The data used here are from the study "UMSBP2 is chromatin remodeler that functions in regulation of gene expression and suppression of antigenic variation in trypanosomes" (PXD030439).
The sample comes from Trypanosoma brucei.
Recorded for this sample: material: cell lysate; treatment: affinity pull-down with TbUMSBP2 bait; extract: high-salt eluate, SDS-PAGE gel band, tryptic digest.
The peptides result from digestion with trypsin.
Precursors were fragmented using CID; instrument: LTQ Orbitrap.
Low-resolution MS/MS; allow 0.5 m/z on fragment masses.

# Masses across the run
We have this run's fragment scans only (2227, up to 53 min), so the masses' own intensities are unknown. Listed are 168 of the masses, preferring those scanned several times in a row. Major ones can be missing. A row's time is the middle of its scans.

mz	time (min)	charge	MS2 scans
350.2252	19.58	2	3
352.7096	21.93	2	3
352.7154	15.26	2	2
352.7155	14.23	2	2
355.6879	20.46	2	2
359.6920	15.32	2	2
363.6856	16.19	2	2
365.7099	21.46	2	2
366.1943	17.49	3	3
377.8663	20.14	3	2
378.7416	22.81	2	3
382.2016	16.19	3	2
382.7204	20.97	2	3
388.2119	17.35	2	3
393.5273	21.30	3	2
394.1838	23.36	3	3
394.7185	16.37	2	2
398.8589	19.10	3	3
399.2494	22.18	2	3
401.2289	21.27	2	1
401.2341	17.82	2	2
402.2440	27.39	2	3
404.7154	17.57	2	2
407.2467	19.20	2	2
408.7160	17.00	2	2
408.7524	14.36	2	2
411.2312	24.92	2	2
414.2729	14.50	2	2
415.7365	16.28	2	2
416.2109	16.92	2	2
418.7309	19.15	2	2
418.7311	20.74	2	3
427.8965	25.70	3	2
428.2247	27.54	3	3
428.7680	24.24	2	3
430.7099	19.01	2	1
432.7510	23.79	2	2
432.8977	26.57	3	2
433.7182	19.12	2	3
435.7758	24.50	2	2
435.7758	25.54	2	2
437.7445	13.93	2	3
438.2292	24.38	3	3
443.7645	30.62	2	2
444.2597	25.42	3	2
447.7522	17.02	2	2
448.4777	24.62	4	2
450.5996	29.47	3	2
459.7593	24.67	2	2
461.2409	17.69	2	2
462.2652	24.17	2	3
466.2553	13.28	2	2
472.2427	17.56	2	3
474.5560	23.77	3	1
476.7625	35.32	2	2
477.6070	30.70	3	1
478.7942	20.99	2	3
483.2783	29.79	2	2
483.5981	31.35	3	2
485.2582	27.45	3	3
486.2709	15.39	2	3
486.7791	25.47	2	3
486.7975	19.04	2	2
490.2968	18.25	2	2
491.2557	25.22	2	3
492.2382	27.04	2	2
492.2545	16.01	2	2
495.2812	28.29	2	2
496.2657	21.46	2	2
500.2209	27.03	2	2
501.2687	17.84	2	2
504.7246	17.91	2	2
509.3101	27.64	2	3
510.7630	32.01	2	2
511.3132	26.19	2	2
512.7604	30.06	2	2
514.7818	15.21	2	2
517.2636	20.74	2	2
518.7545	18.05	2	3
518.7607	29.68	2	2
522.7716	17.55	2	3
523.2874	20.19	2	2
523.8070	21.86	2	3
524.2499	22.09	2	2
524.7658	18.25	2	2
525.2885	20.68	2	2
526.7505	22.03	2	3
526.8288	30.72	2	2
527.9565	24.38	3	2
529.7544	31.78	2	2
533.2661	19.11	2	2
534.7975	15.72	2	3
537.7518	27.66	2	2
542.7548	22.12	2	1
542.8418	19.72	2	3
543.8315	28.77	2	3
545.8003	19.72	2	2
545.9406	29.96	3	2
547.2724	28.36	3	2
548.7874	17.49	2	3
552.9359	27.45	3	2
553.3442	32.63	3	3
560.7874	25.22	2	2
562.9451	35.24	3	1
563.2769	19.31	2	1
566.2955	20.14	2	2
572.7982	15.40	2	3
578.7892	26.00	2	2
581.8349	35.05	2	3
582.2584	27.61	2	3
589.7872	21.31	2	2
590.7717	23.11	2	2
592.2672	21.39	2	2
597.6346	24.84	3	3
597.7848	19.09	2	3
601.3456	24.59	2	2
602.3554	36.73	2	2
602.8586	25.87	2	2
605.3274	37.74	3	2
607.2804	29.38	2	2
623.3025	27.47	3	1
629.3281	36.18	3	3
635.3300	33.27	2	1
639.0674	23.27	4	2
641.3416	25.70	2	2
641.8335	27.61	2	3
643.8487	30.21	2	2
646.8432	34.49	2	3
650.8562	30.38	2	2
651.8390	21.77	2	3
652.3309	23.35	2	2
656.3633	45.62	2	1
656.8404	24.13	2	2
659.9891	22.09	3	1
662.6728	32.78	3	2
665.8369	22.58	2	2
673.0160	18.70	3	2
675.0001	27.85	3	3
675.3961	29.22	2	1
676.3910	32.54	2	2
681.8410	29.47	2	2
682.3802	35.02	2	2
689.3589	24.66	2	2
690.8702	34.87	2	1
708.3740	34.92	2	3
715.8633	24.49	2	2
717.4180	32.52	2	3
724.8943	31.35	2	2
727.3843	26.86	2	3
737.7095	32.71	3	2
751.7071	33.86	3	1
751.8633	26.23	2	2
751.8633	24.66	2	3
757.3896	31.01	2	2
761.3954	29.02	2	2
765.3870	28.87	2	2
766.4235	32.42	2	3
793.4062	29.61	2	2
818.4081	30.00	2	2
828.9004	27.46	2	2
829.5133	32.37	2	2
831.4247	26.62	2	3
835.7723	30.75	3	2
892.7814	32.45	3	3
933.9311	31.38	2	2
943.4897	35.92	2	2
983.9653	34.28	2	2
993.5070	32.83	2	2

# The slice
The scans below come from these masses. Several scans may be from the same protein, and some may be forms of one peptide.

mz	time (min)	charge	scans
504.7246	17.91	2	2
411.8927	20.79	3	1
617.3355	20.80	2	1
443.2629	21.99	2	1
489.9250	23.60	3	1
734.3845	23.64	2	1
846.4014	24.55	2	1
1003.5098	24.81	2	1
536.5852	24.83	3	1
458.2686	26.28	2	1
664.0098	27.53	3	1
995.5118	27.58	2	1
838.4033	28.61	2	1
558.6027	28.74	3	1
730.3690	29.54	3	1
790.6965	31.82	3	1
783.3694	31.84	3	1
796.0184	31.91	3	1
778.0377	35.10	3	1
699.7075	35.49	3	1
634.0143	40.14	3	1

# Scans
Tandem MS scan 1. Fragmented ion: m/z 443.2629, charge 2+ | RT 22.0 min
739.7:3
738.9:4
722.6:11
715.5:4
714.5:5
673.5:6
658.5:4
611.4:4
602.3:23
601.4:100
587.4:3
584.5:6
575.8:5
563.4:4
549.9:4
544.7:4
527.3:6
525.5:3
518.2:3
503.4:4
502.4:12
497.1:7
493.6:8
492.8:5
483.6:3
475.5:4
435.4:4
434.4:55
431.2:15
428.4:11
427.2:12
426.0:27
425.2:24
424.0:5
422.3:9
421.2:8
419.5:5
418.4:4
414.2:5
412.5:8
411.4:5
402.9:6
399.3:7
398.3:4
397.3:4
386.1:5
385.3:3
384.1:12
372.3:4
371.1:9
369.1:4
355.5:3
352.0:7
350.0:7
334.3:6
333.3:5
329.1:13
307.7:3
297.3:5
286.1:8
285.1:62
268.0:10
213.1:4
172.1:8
Explained peaks: 502.4 (y4), 601.4 (y5 +V), 714.5 (y6 +I), 172.1 (b2 +NG), 285.1 (b3 +I), 384.1 (b4 +V), 611.4 (b6 +NL), 268.0 (b3-NH3), 722.6 (b7-NH3), 434.4 (parent-H2O++), 385.3 (b4 iso1), 503.4 (y4 iso1), 602.3 (y5 iso1)
Match: NGIVNLQK
Probability: 99%
Source protein: cysteine desulfurase (Tb11.55.0013, Q386Y7)

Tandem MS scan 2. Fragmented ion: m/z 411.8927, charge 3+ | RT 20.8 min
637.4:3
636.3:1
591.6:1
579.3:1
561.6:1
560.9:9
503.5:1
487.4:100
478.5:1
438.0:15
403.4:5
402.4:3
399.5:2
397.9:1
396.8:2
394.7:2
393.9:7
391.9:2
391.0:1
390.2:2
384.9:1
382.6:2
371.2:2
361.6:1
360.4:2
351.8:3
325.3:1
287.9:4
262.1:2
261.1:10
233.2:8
Explained peaks: 351.8 (y6++), 438.0 (y8++ +GD), 487.4 (y9++ +V), 560.9 (y10++ +F), 261.1 (b2 +LF), 360.4 (b3 +V), 233.2 (a2)
Match: LFVGDEAQAKR
Probability: 90%
Source protein: Actin A (P12432)

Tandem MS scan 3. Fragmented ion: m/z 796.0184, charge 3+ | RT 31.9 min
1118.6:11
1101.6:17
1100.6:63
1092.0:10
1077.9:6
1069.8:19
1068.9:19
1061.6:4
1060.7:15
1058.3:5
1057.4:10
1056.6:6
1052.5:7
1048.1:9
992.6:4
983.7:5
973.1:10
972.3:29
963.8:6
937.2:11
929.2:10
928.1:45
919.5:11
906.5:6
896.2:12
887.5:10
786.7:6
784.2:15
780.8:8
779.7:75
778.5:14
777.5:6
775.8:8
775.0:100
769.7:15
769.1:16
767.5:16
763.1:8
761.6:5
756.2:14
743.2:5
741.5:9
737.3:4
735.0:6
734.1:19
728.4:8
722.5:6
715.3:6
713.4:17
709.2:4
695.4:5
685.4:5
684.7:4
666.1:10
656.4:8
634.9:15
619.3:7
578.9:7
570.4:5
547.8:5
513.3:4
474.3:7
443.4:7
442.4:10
Explained peaks: 1118.6 (y10), 666.1 (y12++ +PD), 722.5 (y13++ +L), 928.1 (y16++ +PFE[+37.9469]), 992.6 (y17++ +E), 1057.4 (y18++ +E), 1100.6 (y19++ +S), 1056.6 (b9), 634.9 (b11++ +PD), 769.7 (b14++ +GNV)
Match: SVSEEPFELPDGNVM[+15.9949]QVGNQR with a calcium ion in place of two protons (+37.947 Da) (unlocalised)
Probability: 35%
Source protein: Actin A (P12432), if the peptide is right

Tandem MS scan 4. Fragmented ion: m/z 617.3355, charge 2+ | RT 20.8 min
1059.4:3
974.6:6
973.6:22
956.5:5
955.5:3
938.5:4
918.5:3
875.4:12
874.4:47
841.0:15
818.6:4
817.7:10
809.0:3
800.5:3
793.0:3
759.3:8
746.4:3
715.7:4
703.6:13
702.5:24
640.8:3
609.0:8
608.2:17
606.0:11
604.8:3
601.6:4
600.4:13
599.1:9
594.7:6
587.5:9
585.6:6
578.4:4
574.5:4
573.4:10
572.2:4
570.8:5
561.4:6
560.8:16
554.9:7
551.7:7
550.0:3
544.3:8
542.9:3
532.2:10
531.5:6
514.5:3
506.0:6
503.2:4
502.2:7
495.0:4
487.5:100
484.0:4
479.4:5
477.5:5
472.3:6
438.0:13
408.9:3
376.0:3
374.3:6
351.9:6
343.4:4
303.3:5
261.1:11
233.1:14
Same neutral mass as scan 2, in a different charge state and at about the same time. Shared peaks include scan 2's b2, y8++, y9++ and y10++.
Explained peaks: 303.3 (y2 +KR), 374.3 (y3 +A), 573.4 (y5 +AQ), 702.5 (y6 +E), 874.4 (y8 +GD), 438.0 (y8++), 973.6 (y9 +V), 487.5 (y9++), 560.8 (y10++ +F), 261.1 (b2 +LF), 532.2 (b5 +VGD), 800.5 (y7-NH3), 955.5 (y9-H2O), 956.5 (y9-NH3), 233.1 (a2), 608.2 (parent-H2O++), 574.5 (y5 iso1), 703.6 (y6 iso1), 875.4 (y8 iso1), 974.6 (y9 iso1)
Match: LFVGDEAQAKR
Probability: 99%
Source protein: Actin A (P12432)

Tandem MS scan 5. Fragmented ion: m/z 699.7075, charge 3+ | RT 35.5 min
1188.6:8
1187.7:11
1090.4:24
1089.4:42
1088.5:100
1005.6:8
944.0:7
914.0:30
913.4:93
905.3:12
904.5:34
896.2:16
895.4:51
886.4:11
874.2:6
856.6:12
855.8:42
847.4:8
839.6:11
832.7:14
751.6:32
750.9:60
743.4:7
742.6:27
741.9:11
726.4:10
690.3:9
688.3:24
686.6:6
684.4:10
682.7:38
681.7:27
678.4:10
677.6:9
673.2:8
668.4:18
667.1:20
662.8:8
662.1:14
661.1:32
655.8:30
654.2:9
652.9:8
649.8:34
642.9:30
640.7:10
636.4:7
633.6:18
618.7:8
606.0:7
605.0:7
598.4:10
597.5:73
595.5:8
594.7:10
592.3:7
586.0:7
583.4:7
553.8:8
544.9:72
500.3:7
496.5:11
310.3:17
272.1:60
Explained peaks: 272.1 (y2 +PR), 500.3 (y4 +LD), 597.5 (y5 +P), 886.4 (y8 +STT), 678.4 (y12++), 742.6 (b6), 649.8 (b11++), 750.9 (b13++ +TT), 913.4 (b16++ +PLD), 855.8 (b7 or b15++), 598.4 (y5 iso1), 743.4 (b6 iso1)
Match: DPRPLYLDLQSTTPLDPR
Probability: 75%
Source protein: cysteine desulfurase (Tb11.55.0013, Q386Y7), if the peptide is right

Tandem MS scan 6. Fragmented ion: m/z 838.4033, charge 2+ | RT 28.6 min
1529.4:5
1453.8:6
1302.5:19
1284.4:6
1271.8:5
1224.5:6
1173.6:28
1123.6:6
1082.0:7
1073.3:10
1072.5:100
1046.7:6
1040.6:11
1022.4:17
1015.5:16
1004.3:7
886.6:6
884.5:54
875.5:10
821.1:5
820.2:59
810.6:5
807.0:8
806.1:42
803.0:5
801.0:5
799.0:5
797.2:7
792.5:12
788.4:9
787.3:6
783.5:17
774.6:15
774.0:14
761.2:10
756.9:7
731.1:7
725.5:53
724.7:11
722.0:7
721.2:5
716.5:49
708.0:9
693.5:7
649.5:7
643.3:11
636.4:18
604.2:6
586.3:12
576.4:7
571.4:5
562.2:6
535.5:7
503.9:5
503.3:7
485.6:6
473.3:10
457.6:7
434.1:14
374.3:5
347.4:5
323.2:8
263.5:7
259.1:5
Explained peaks: 347.4 (y3 +AEK), 535.5 (y5 +TS), 636.4 (y6 +T), 783.5 (y7 +F), 884.5 (y8 +T), 1015.5 (y9 +M), 1072.5 (y10 +G), 1173.6 (y11 +T), 1302.5 (y12 +E), 725.5 (y13++ +M[+15.9949]), 374.3 (b3 +ILM[+15.9949]), 503.3 (b4 +E), 792.5 (b7 +TGM), 1040.6 (b9 +TF), 716.5 (y13-H2O++), 586.3 (b5-H2O), 643.3 (b6-H2O), 875.5 (b8-H2O), 1022.4 (b9-H2O), 1123.6 (b10-H2O), 576.4 (a5), 434.1 (y4 or y8-H2O++), 1073.3 (y10 iso1)
Match: ILM[+15.9949]ETGMTFTTSAEK
Probability: 99%
Source protein: a variant or close relative of Actin A (P12432)

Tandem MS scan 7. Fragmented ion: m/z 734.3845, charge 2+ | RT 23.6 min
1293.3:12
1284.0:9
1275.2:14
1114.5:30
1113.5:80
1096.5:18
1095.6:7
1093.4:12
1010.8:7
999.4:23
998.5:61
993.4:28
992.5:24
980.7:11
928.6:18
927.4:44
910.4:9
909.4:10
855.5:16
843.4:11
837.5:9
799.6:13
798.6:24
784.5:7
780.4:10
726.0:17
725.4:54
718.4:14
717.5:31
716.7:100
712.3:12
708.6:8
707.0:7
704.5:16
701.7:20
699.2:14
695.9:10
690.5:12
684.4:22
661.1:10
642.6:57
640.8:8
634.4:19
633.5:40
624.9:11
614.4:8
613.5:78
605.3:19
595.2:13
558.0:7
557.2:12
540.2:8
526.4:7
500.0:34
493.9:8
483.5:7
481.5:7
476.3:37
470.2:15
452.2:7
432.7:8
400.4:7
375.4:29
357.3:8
Explained peaks: 375.4 (y3 +SIR), 476.3 (y4 +T), 613.5 (y5 +H), 684.4 (y6 +A), 798.6 (y7 +N), 927.4 (y8 +E), 998.5 (y9 +A), 500.0 (y9++), 1113.5 (y10 +D), 557.2 (y10++), 642.6 (y12++ +GI), 699.2 (y13++ +L), 470.2 (b5), 784.5 (b8 +AEN), 855.5 (b9 +A), 992.5 (b10 +H), 1093.4 (b11 +T), 357.3 (y3-H2O), 780.4 (y7-H2O), 909.4 (y8-H2O), 1095.6 (y10-H2O), 1096.5 (y10-NH3), 452.2 (b5-H2O), 837.5 (b9-H2O), 725.4 (parent-H2O++), 614.4 (y5 iso1), 799.6 (y7 iso1), 928.6 (y8 iso1), 999.4 (y9 iso1), 1114.5 (y10 iso1)
Match: ALGIDAENAHTSIR
Probability: 99%
Source protein: cysteine desulfurase (Tb11.55.0013, Q386Y7)

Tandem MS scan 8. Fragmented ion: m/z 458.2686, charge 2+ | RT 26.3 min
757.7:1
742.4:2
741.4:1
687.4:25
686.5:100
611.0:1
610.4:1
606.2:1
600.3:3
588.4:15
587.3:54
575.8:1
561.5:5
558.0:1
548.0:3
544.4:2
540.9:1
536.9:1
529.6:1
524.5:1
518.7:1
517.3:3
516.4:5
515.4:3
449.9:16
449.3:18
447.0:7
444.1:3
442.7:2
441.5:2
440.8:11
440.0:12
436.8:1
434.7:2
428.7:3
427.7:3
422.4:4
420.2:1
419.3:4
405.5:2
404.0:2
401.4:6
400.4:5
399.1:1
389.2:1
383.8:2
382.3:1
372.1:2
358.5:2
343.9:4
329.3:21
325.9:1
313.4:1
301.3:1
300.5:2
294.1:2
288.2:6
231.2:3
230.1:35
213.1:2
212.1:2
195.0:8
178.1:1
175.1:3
Explained peaks: 175.1 (y1 +R), 288.2 (y2 +I), 401.4 (y3 +L), 516.4 (y4 +D), 587.3 (y5 +A), 686.5 (y6 +V), 343.9 (y6++), 230.1 (b2 +TQ), 329.3 (b3 +V), 400.4 (b4 +A), 515.4 (b5 +D), 213.1 (b2-NH3), 449.3 (parent-H2O++), 588.4 (y5 iso1), 687.4 (y6 iso1)
Match: TQVADLIR
Probability: 99%
Source protein: cysteine desulfurase (Tb11.55.0013, Q386Y7)

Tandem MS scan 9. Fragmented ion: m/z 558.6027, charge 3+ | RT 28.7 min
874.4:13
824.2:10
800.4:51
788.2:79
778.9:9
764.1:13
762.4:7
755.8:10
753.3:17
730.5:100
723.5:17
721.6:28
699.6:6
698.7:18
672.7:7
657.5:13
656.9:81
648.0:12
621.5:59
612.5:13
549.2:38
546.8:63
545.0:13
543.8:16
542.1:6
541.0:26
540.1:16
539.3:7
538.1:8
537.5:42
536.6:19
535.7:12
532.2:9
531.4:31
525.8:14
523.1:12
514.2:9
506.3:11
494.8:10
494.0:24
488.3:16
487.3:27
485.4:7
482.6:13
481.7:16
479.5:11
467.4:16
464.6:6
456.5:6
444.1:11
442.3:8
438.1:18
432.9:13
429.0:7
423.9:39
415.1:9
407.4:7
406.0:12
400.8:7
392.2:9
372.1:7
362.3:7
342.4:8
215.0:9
Explained peaks: 407.4 (y3 +LM[+15.9949]K), 800.4 (y6 +TEY), 400.8 (y6++), 621.5 (y10++), 656.9 (y11++ +A), 730.5 (y12++ +M[+15.9949]), 788.2 (y13++ +D), 525.8 (y13+++), 215.0 (b2 +VD), 362.3 (b3 +M[+15.9949]), 874.4 (b8), 438.1 (b8++)
Match: VDM[+15.9949]AGRDLTEYLM[+15.9949]K
Probability: 99%
Source protein: Actin A (P12432)

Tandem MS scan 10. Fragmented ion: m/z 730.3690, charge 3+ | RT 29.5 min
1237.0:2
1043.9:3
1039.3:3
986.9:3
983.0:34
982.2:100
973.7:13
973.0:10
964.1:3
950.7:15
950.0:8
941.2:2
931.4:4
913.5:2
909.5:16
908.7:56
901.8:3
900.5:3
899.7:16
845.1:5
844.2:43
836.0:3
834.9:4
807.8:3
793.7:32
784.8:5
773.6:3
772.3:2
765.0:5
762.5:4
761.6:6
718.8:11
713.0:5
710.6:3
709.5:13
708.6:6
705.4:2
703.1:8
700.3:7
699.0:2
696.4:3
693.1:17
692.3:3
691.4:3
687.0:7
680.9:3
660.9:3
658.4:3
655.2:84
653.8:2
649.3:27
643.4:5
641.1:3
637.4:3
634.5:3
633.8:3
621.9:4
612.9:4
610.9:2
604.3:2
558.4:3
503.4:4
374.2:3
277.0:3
Relative to scan 6, the neutral mass is about 513.29 Da heavier. Recurring here: scan 6's b3 and b4. Shifted by that mass, divided by the ion's charge: scan 6's y13++ to 982.2 (y17++ here).
Explained peaks: 931.4 (y8), 641.1 (y11++ +FTT), 691.4 (y12++ +T), 793.7 (y14++ +GM[+15.9949]), 844.2 (y15++ +T), 908.7 (y16++ +E), 982.2 (y17++ +M[+15.9949]), 655.2 (y17+++), 693.1 (y18+++ +L), 374.2 (b3 +ILM[+15.9949]), 503.4 (b4 +E), 604.3 (b5 +T), 913.5 (y8-H2O), 899.7 (y16-H2O++), 973.0 (y17-H2O++), 643.4 (b6-H2O), 649.3 (y17-H2O+++ or y17-NH3+++)
Match: ILM[+15.9949]ETGM[+15.9949]TFTTSAEKEIVR
Probability: 99%
Source protein: a variant or close relative of Actin A (P12432)

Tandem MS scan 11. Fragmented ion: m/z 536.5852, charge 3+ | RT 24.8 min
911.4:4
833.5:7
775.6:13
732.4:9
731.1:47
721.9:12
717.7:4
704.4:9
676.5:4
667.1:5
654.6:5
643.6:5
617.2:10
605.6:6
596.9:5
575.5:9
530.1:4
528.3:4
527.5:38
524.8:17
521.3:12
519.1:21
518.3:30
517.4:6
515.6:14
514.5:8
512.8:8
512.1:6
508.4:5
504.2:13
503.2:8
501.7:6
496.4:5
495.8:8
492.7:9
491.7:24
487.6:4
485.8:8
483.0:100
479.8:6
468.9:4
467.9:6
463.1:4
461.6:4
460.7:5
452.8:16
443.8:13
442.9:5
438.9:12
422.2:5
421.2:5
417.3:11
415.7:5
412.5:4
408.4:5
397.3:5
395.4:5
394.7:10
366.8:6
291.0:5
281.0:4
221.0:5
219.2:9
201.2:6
Explained peaks: 575.5 (y5), 704.4 (y6 +E), 775.6 (y7 +A), 438.9 (y8++ +T), 503.2 (y13+++), 732.4 (b6), 833.5 (b7 +T), 417.3 (b7++), 452.8 (b8++ +A), 517.4 (b9++ +E), 617.2 (b11++ +EA), 667.1 (b12++ +V), 731.1 (b13++ +E), 443.8 (b8-H2O++), 518.3 (a5)
Match: THSYGWTAEEAVEK
Probability: 98%
Source protein: cysteine desulfurase (Tb11.55.0013, Q386Y7)

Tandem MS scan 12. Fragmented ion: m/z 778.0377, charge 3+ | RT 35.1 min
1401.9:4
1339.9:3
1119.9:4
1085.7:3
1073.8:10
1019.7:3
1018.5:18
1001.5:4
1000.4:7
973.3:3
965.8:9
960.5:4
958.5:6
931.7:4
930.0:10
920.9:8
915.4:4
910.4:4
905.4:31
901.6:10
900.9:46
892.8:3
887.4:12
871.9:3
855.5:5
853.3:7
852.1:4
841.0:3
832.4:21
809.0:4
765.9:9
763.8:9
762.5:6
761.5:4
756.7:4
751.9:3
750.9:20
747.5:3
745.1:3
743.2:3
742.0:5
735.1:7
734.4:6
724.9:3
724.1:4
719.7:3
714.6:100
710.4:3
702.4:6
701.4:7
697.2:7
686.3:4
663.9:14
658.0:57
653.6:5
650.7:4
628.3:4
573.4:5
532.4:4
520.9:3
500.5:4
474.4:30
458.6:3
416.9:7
Explained peaks: 474.4 (y4), 573.4 (y5 +V), 701.4 (y6 +Q), 832.4 (y7 +M), 658.0 (y12++), 714.6 (y13++ +L), 900.9 (y16++ +PFE), 965.8 (y17++ +E), 1073.8 (y19++ +SE), 532.4 (b5), 905.4 (b8 +PFE), 1018.5 (b9 +L), 750.9 (b14++), 930.0 (b17++ +MQV), 958.5 (b18++ +G), 887.4 (b8-H2O), 1000.4 (b9-H2O), 1001.5 (b9-H2O iso1), 1019.7 (b9 iso1)
Match: SVSEEPFELPDGNVMQVGNQR
Probability: 99%
Source protein: Actin A (P12432)

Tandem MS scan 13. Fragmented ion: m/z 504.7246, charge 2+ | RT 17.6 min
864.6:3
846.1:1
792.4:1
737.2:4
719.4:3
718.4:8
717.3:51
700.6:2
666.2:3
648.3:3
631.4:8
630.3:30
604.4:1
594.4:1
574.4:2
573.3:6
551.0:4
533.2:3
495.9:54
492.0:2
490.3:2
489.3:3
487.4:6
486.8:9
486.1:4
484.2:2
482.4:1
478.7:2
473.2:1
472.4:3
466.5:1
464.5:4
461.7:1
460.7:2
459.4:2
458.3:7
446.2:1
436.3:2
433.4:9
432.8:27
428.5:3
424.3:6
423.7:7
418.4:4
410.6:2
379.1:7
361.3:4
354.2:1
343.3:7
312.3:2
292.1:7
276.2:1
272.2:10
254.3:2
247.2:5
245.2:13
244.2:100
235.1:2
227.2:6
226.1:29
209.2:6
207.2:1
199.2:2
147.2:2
Explained peaks: 272.2 (y2 +PR), 343.3 (y3 +A), 458.3 (y4 +D), 573.3 (y5 +D), 630.3 (y6 +G), 717.3 (y7 +S), 432.8 (y8++ +F), 292.1 (b3 +SGF), 379.1 (b4 +S), 666.2 (b7 +GDD), 737.2 (b8 +A), 361.3 (b4-H2O), 533.2 (b6-H2O), 648.3 (b7-H2O), 495.9 (parent-H2O++), 459.4 (y4 iso1), 574.4 (y5 iso1), 631.4 (y6 iso1), 718.4 (y7 iso1)
Match: SGFSGDDAPR
Probability: 99%
Source protein: Actin A (P12432)

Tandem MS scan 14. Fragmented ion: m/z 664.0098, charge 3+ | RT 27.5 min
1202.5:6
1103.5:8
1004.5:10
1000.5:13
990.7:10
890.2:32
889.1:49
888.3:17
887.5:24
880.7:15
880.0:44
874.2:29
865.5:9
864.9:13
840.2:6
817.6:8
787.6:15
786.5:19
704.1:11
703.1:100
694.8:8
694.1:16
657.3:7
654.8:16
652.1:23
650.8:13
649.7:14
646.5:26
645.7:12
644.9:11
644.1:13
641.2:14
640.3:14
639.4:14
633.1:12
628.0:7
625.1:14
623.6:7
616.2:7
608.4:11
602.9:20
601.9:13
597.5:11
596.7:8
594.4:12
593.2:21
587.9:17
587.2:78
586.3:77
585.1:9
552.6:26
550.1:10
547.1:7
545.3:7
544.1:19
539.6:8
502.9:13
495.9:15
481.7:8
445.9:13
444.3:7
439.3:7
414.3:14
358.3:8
Explained peaks: 358.3 (y3 +NPK), 586.3 (y5 +PM), 657.3 (y6 +A), 786.5 (y7 +E), 887.5 (y8 +T), 444.3 (y8++), 1000.5 (y9 +L), 889.1 (y16++), 593.2 (y16+++), 439.3 (b8++), 990.7 (b9 +L), 495.9 (b9++), 1103.5 (b10 +L), 552.6 (b10++), 602.9 (b11++ +T), 703.1 (b13++ +EA), 874.2 (b16++ +PMN), 639.4 (y6-H2O), 880.0 (y16-H2O++), 587.2 (y16-H2O+++), 694.1 (b13-H2O++), 888.3 (y8 iso1)
Match: VNPESHNVLLTEAPMNPK
Probability: 99%
Source protein: Actin A (P12432)

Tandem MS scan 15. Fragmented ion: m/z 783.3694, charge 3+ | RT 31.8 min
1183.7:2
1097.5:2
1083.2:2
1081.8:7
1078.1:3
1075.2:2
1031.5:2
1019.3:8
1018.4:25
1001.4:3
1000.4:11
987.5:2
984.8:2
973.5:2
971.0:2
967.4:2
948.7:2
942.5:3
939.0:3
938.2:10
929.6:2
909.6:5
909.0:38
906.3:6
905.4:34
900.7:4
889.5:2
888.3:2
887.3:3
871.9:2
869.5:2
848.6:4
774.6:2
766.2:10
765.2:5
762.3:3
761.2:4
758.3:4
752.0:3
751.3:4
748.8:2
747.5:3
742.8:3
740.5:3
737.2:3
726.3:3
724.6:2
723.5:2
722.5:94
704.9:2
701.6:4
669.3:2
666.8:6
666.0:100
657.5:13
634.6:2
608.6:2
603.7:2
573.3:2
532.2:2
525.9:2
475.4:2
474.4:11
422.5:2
Against scan 12, the neutral mass is about 16.00 Da heavier. The peaks in common include that scan's b8, b9 and y4. Moved by the same mass, divided by the ion's charge: scan 12's b17++ to 938.2, y7 to 848.6, y12++ to 666.0, y13++ to 722.5, y16++ to 909.0.
Explained peaks: 474.4 (y4), 848.6 (y7 +M[+15.9949]QV), 666.0 (y12++), 722.5 (y13++ +L), 909.0 (y16++ +PFE), 1081.8 (y19++ +SEE), 905.4 (b8), 1018.4 (b9 +L), 938.2 (b17++), 1000.4 (b9-H2O), 475.4 (y4 iso1), 906.3 (b8 iso1), 1001.4 (b9-H2O iso1), 1019.3 (b9 iso1)
Match: SVSEEPFELPDGNVM[+15.9949]QVGNQR
Probability: 90%
Source protein: Actin A (P12432)

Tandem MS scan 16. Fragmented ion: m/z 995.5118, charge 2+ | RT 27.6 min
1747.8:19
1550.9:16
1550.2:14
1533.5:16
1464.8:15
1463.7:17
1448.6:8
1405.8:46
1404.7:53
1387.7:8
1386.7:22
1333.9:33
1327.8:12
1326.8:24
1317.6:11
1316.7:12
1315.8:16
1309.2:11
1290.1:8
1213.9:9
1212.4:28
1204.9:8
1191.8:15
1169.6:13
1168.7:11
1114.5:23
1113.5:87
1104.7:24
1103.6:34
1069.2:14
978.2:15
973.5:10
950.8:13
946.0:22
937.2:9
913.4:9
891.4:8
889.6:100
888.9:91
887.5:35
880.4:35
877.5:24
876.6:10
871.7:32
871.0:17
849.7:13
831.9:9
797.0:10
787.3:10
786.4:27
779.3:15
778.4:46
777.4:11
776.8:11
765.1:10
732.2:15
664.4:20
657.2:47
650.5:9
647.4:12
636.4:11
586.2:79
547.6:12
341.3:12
The same neutral mass as scan 14, in a different charge state and at about the same time. The peaks in common include scan 14's b10, y5, y6, y7, y8 and y16++.
Explained peaks: 586.2 (y5), 657.2 (y6 +A), 786.4 (y7 +E), 887.5 (y8 +T), 1113.5 (y10 +LL), 1326.8 (y12 +NV), 1463.7 (y13 +H), 1550.9 (y14 +S), 888.9 (y16++ +PE), 946.0 (y17++ +N), 664.4 (b6), 778.4 (b7 +N), 877.5 (b8 +V), 1103.6 (b10 +LL), 1204.9 (b11 +T), 1333.9 (b12 +E), 1404.7 (b13 +A), 341.3 (y3-NH3), 647.4 (b6-NH3), 973.5 (b9-NH3), 1315.8 (b12-H2O), 1386.7 (b13-H2O), 636.4 (a6), 779.3 (b7 iso1), 787.3 (y7 iso1), 1104.7 (b10 iso1), 1114.5 (y10 iso1), 1327.8 (y12 iso1), 1405.8 (b13 iso1), 1464.8 (y13 iso1)
Match: VNPESHNVLLTEAPMNPK
Probability: 99%
Source protein: Actin A (P12432)

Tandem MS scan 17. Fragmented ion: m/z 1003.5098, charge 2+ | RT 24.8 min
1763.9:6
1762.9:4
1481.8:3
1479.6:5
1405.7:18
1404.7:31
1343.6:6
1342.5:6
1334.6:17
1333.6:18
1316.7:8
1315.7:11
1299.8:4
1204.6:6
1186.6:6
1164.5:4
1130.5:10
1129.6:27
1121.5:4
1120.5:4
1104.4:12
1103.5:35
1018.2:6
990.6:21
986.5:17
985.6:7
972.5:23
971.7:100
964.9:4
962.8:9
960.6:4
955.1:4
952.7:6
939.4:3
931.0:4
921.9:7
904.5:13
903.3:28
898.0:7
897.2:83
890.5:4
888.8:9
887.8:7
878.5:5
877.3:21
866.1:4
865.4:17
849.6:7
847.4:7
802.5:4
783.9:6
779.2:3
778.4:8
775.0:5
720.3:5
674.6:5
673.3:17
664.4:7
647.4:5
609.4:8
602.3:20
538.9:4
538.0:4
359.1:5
Relative to scan 16, the neutral mass is about 16.00 Da heavier. The peaks in common include scan 16's b6, b7, b8, b10, b11, b12 and b13. Shifted by that mass: that scan's y5 to 602.3, y6 to 673.3, y7 to 802.5, y8 to 903.3, y10 to 1129.6.
Explained peaks: 602.3 (y5), 673.3 (y6 +A), 802.5 (y7 +E), 903.3 (y8 +T), 1129.6 (y10 +LL), 1342.5 (y12 +NV), 1479.6 (y13 +H), 783.9 (y14++ +S), 897.2 (y16++ +PE), 664.4 (b6), 778.4 (b7 +N), 877.3 (b8 +V), 990.6 (b9 +L), 1103.5 (b10 +L), 1204.6 (b11 +T), 1333.6 (b12 +E), 1404.7 (b13 +A), 1762.9 (b16 +PM[+15.9949]N), 647.4 (b6-NH3), 1186.6 (b11-H2O), 1315.7 (b12-H2O), 779.2 (b7 iso1), 904.5 (y8 iso1), 1104.4 (b10 iso1), 1130.5 (y10 iso1), 1316.7 (b12-H2O iso1), 1334.6 (b12 iso1), 1343.6 (y12 iso1), 1405.7 (b13 iso1)
Match: VNPESHNVLLTEAPM[+15.9949]NPK
Probability: 99%
Source protein: Actin A (P12432)

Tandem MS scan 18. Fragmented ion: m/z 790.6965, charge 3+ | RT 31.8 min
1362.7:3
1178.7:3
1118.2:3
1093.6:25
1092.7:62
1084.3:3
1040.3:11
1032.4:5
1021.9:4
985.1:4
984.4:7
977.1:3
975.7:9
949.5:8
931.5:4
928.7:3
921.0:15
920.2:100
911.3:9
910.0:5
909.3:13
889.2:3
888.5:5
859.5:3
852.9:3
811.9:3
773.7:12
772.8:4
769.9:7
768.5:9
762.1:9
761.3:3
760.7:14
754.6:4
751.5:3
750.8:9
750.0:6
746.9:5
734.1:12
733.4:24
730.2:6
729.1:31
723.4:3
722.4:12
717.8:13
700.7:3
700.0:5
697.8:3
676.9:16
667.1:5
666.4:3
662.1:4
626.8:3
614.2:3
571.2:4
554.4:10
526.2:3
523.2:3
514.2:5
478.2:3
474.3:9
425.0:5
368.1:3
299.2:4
Explained peaks: 474.3 (y4), 425.0 (y7++ +M[+15.9949]QV), 722.4 (y13++), 984.4 (y17++), 1092.7 (y19++ +SE), 554.4 (b5), 762.1 (b14++), 975.7 (y17-H2O++), 909.3 (y16++ or b8-H2O), 1040.3 (y18-H2O++ or b9)
Match: SVSEEPFELPDGNVM[+15.9949]QVGNQR with a sodium ion in place of a proton (+21.982 Da); the site is not settled
Probability: 40%
Source protein: Actin A (P12432), if the peptide is right

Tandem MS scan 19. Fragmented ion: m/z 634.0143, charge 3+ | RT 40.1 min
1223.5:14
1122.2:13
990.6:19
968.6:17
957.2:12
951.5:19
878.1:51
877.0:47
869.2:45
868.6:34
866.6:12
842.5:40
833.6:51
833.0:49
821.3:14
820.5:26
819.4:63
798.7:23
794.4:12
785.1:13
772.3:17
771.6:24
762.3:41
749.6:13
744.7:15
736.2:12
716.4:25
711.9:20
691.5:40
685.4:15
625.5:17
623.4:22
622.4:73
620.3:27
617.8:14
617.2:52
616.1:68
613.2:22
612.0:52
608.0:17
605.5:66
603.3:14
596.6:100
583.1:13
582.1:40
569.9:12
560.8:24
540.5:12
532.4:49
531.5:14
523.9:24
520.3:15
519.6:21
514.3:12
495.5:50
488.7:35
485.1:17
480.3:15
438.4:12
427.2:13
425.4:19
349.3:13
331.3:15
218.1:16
Explained peaks: 331.3 (y3 +LAK), 620.3 (y5 +C[+57.0215]E), 691.5 (y6 +A), 762.3 (y7 +A), 819.4 (y8 +G), 495.5 (y10++ +GL), 685.4 (y14++), 736.2 (y15++ +T), 771.6 (y16++ +A), 968.6 (b11), 485.1 (b11++), 569.9 (b13++ +LG), 605.5 (b14++ +A), 603.3 (y5-NH3), 794.4 (b9-H2O), 532.4 (b12-H2O++), 560.8 (b13-H2O++), 596.6 (b14-H2O++), 711.9 (b16-H2O++), 833.0 (b18-H2O++), 868.6 (b19-H2O++), 218.1 (y2 or a3), 820.5 (y8 iso1)
Match: SGTIATPLAVGLGAAC[+57.0215]ELAK
Probability: 99%
Source protein: cysteine desulfurase (Tb11.55.0013, Q386Y7)

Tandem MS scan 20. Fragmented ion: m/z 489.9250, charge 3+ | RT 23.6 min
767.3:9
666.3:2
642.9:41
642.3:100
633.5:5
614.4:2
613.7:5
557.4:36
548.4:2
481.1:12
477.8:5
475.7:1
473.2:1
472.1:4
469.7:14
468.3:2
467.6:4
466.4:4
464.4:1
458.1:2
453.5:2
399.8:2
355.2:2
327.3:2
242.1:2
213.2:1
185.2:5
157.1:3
Explained peaks: 557.4 (y10++), 613.7 (y11++ +I), 642.3 (y12++ +G), 466.4 (y13+++ +L), 185.2 (b2 +AL), 355.2 (b4 +GI), 633.5 (y12-H2O++), 767.3 (b8-NH3)
Match: ALGIDAENAHTSIR
Probability: 90%
Source protein: cysteine desulfurase (Tb11.55.0013, Q386Y7)

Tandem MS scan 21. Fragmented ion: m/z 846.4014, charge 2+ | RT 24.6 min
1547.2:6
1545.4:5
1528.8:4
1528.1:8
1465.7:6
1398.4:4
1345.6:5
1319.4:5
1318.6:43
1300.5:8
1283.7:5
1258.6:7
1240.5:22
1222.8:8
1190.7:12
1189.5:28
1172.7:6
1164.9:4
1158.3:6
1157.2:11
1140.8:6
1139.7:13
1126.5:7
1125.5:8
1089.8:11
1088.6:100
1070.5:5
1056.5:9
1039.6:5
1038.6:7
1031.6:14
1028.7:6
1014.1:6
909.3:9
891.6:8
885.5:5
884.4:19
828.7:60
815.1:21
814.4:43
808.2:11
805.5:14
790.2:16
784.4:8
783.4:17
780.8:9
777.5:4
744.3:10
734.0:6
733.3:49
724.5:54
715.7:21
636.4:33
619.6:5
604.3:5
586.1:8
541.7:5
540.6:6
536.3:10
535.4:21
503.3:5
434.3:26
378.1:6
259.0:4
Against scan 6, this peptide measures about 16.00 Da heavier. Shared peaks include scan 6's b4, y5, y6, y7 and y8. Moved by the same mass: that scan's b9 to 1056.5, y9 to 1031.6, y10 to 1088.6, y11 to 1189.5, y12 to 1318.6.
Explained peaks: 434.3 (y4), 535.4 (y5 +T), 636.4 (y6 +T), 783.4 (y7 +F), 884.4 (y8 +T), 1031.6 (y9 +M[+15.9949]), 1088.6 (y10 +G), 1189.5 (y11 +T), 1318.6 (y12 +E), 1465.7 (y13 +M[+15.9949]), 733.3 (y13++), 503.3 (b4), 604.3 (b5 +T), 909.3 (b8 +GM[+15.9949]T), 1056.5 (b9 +F), 1258.6 (b11 +TT), 1345.6 (b12 +S), 259.0 (y2-NH3), 1070.5 (y10-H2O), 1300.5 (y12-H2O), 724.5 (y13-H2O++), 1139.7 (b10-H2O), 1240.5 (b11-H2O), 536.3 (y5 iso1), 784.4 (y7 iso1), 885.5 (y8 iso1), 1089.8 (y10 iso1), 1140.8 (b10-H2O iso1), 1190.7 (y11 iso1), 1319.4 (y12 iso1)
Match: ILM[+15.9949]ETGM[+15.9949]TFTTSAEK
Probability: 99%
Source protein: a variant or close relative of Actin A (P12432)

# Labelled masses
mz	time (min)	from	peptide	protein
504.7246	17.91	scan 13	SGFSGDDAPR	Actin A (P12432)
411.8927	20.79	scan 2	LFVGDEAQAKR	Actin A (P12432)
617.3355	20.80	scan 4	LFVGDEAQAKR	Actin A (P12432)
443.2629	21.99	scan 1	NGIVNLQK	cysteine desulfurase (Q386Y7)
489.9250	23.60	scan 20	ALGIDAENAHTSIR	cysteine desulfurase (Q386Y7)
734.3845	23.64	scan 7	ALGIDAENAHTSIR	cysteine desulfurase (Q386Y7)
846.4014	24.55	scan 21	ILM[+15.9949]ETGM[+15.9949]TFTTSAEK	a variant or close relative of Actin A (P12432)
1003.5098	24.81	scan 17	VNPESHNVLLTEAPM[+15.9949]NPK	Actin A (P12432)
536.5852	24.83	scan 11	THSYGWTAEEAVEK	cysteine desulfurase (Q386Y7)
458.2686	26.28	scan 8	TQVADLIR	cysteine desulfurase (Q386Y7)
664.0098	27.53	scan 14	VNPESHNVLLTEAPMNPK	Actin A (P12432)
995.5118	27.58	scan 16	VNPESHNVLLTEAPMNPK	Actin A (P12432)
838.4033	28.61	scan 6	ILM[+15.9949]ETGMTFTTSAEK	a variant or close relative of Actin A (P12432)
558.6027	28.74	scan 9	VDM[+15.9949]AGRDLTEYLM[+15.9949]K	Actin A (P12432)
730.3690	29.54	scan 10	ILM[+15.9949]ETGM[+15.9949]TFTTSAEKEIVR	a variant or close relative of Actin A (P12432)
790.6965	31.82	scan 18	SVSEEPFELPDGNVM[+15.9949]QVGNQR + a sodium ion in place of a proton (+21.982 Da) (site open) (only a guess)	Actin A (P12432), if the peptide is right
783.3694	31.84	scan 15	SVSEEPFELPDGNVM[+15.9949]QVGNQR	Actin A (P12432)
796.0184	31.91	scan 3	SVSEEPFELPDGNVM[+15.9949]QVGNQR and a calcium ion in place of two protons (+37.947 Da), position not fixed by the fragments (only a guess)	Actin A (P12432), if the peptide is right
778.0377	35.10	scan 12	SVSEEPFELPDGNVMQVGNQR	Actin A (P12432)
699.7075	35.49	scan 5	DPRPLYLDLQSTTPLDPR (uncertain)	cysteine desulfurase (Q386Y7), if the peptide is right
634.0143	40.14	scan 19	SGTIATPLAVGLGAAC[+57.0215]ELAK	cysteine desulfurase (Q386Y7)

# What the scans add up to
- Scans 1, 7, 8, 11, 19 and 20: 5 peptides of cysteine desulfurase (Tb11.55.0013, Q386Y7). These scans cover residues 74-87, 90-97, 163-170, 275-294 and 376-389 of its 437 residues. Scan 5 may belong here too.
- Scans 2, 4, 6, 9, 10, 12, 13, 14, 15, 16, 17 and 21: 7 peptides of Actin A (P12432) or of its close relatives. Scans 3 and 18 may belong here too.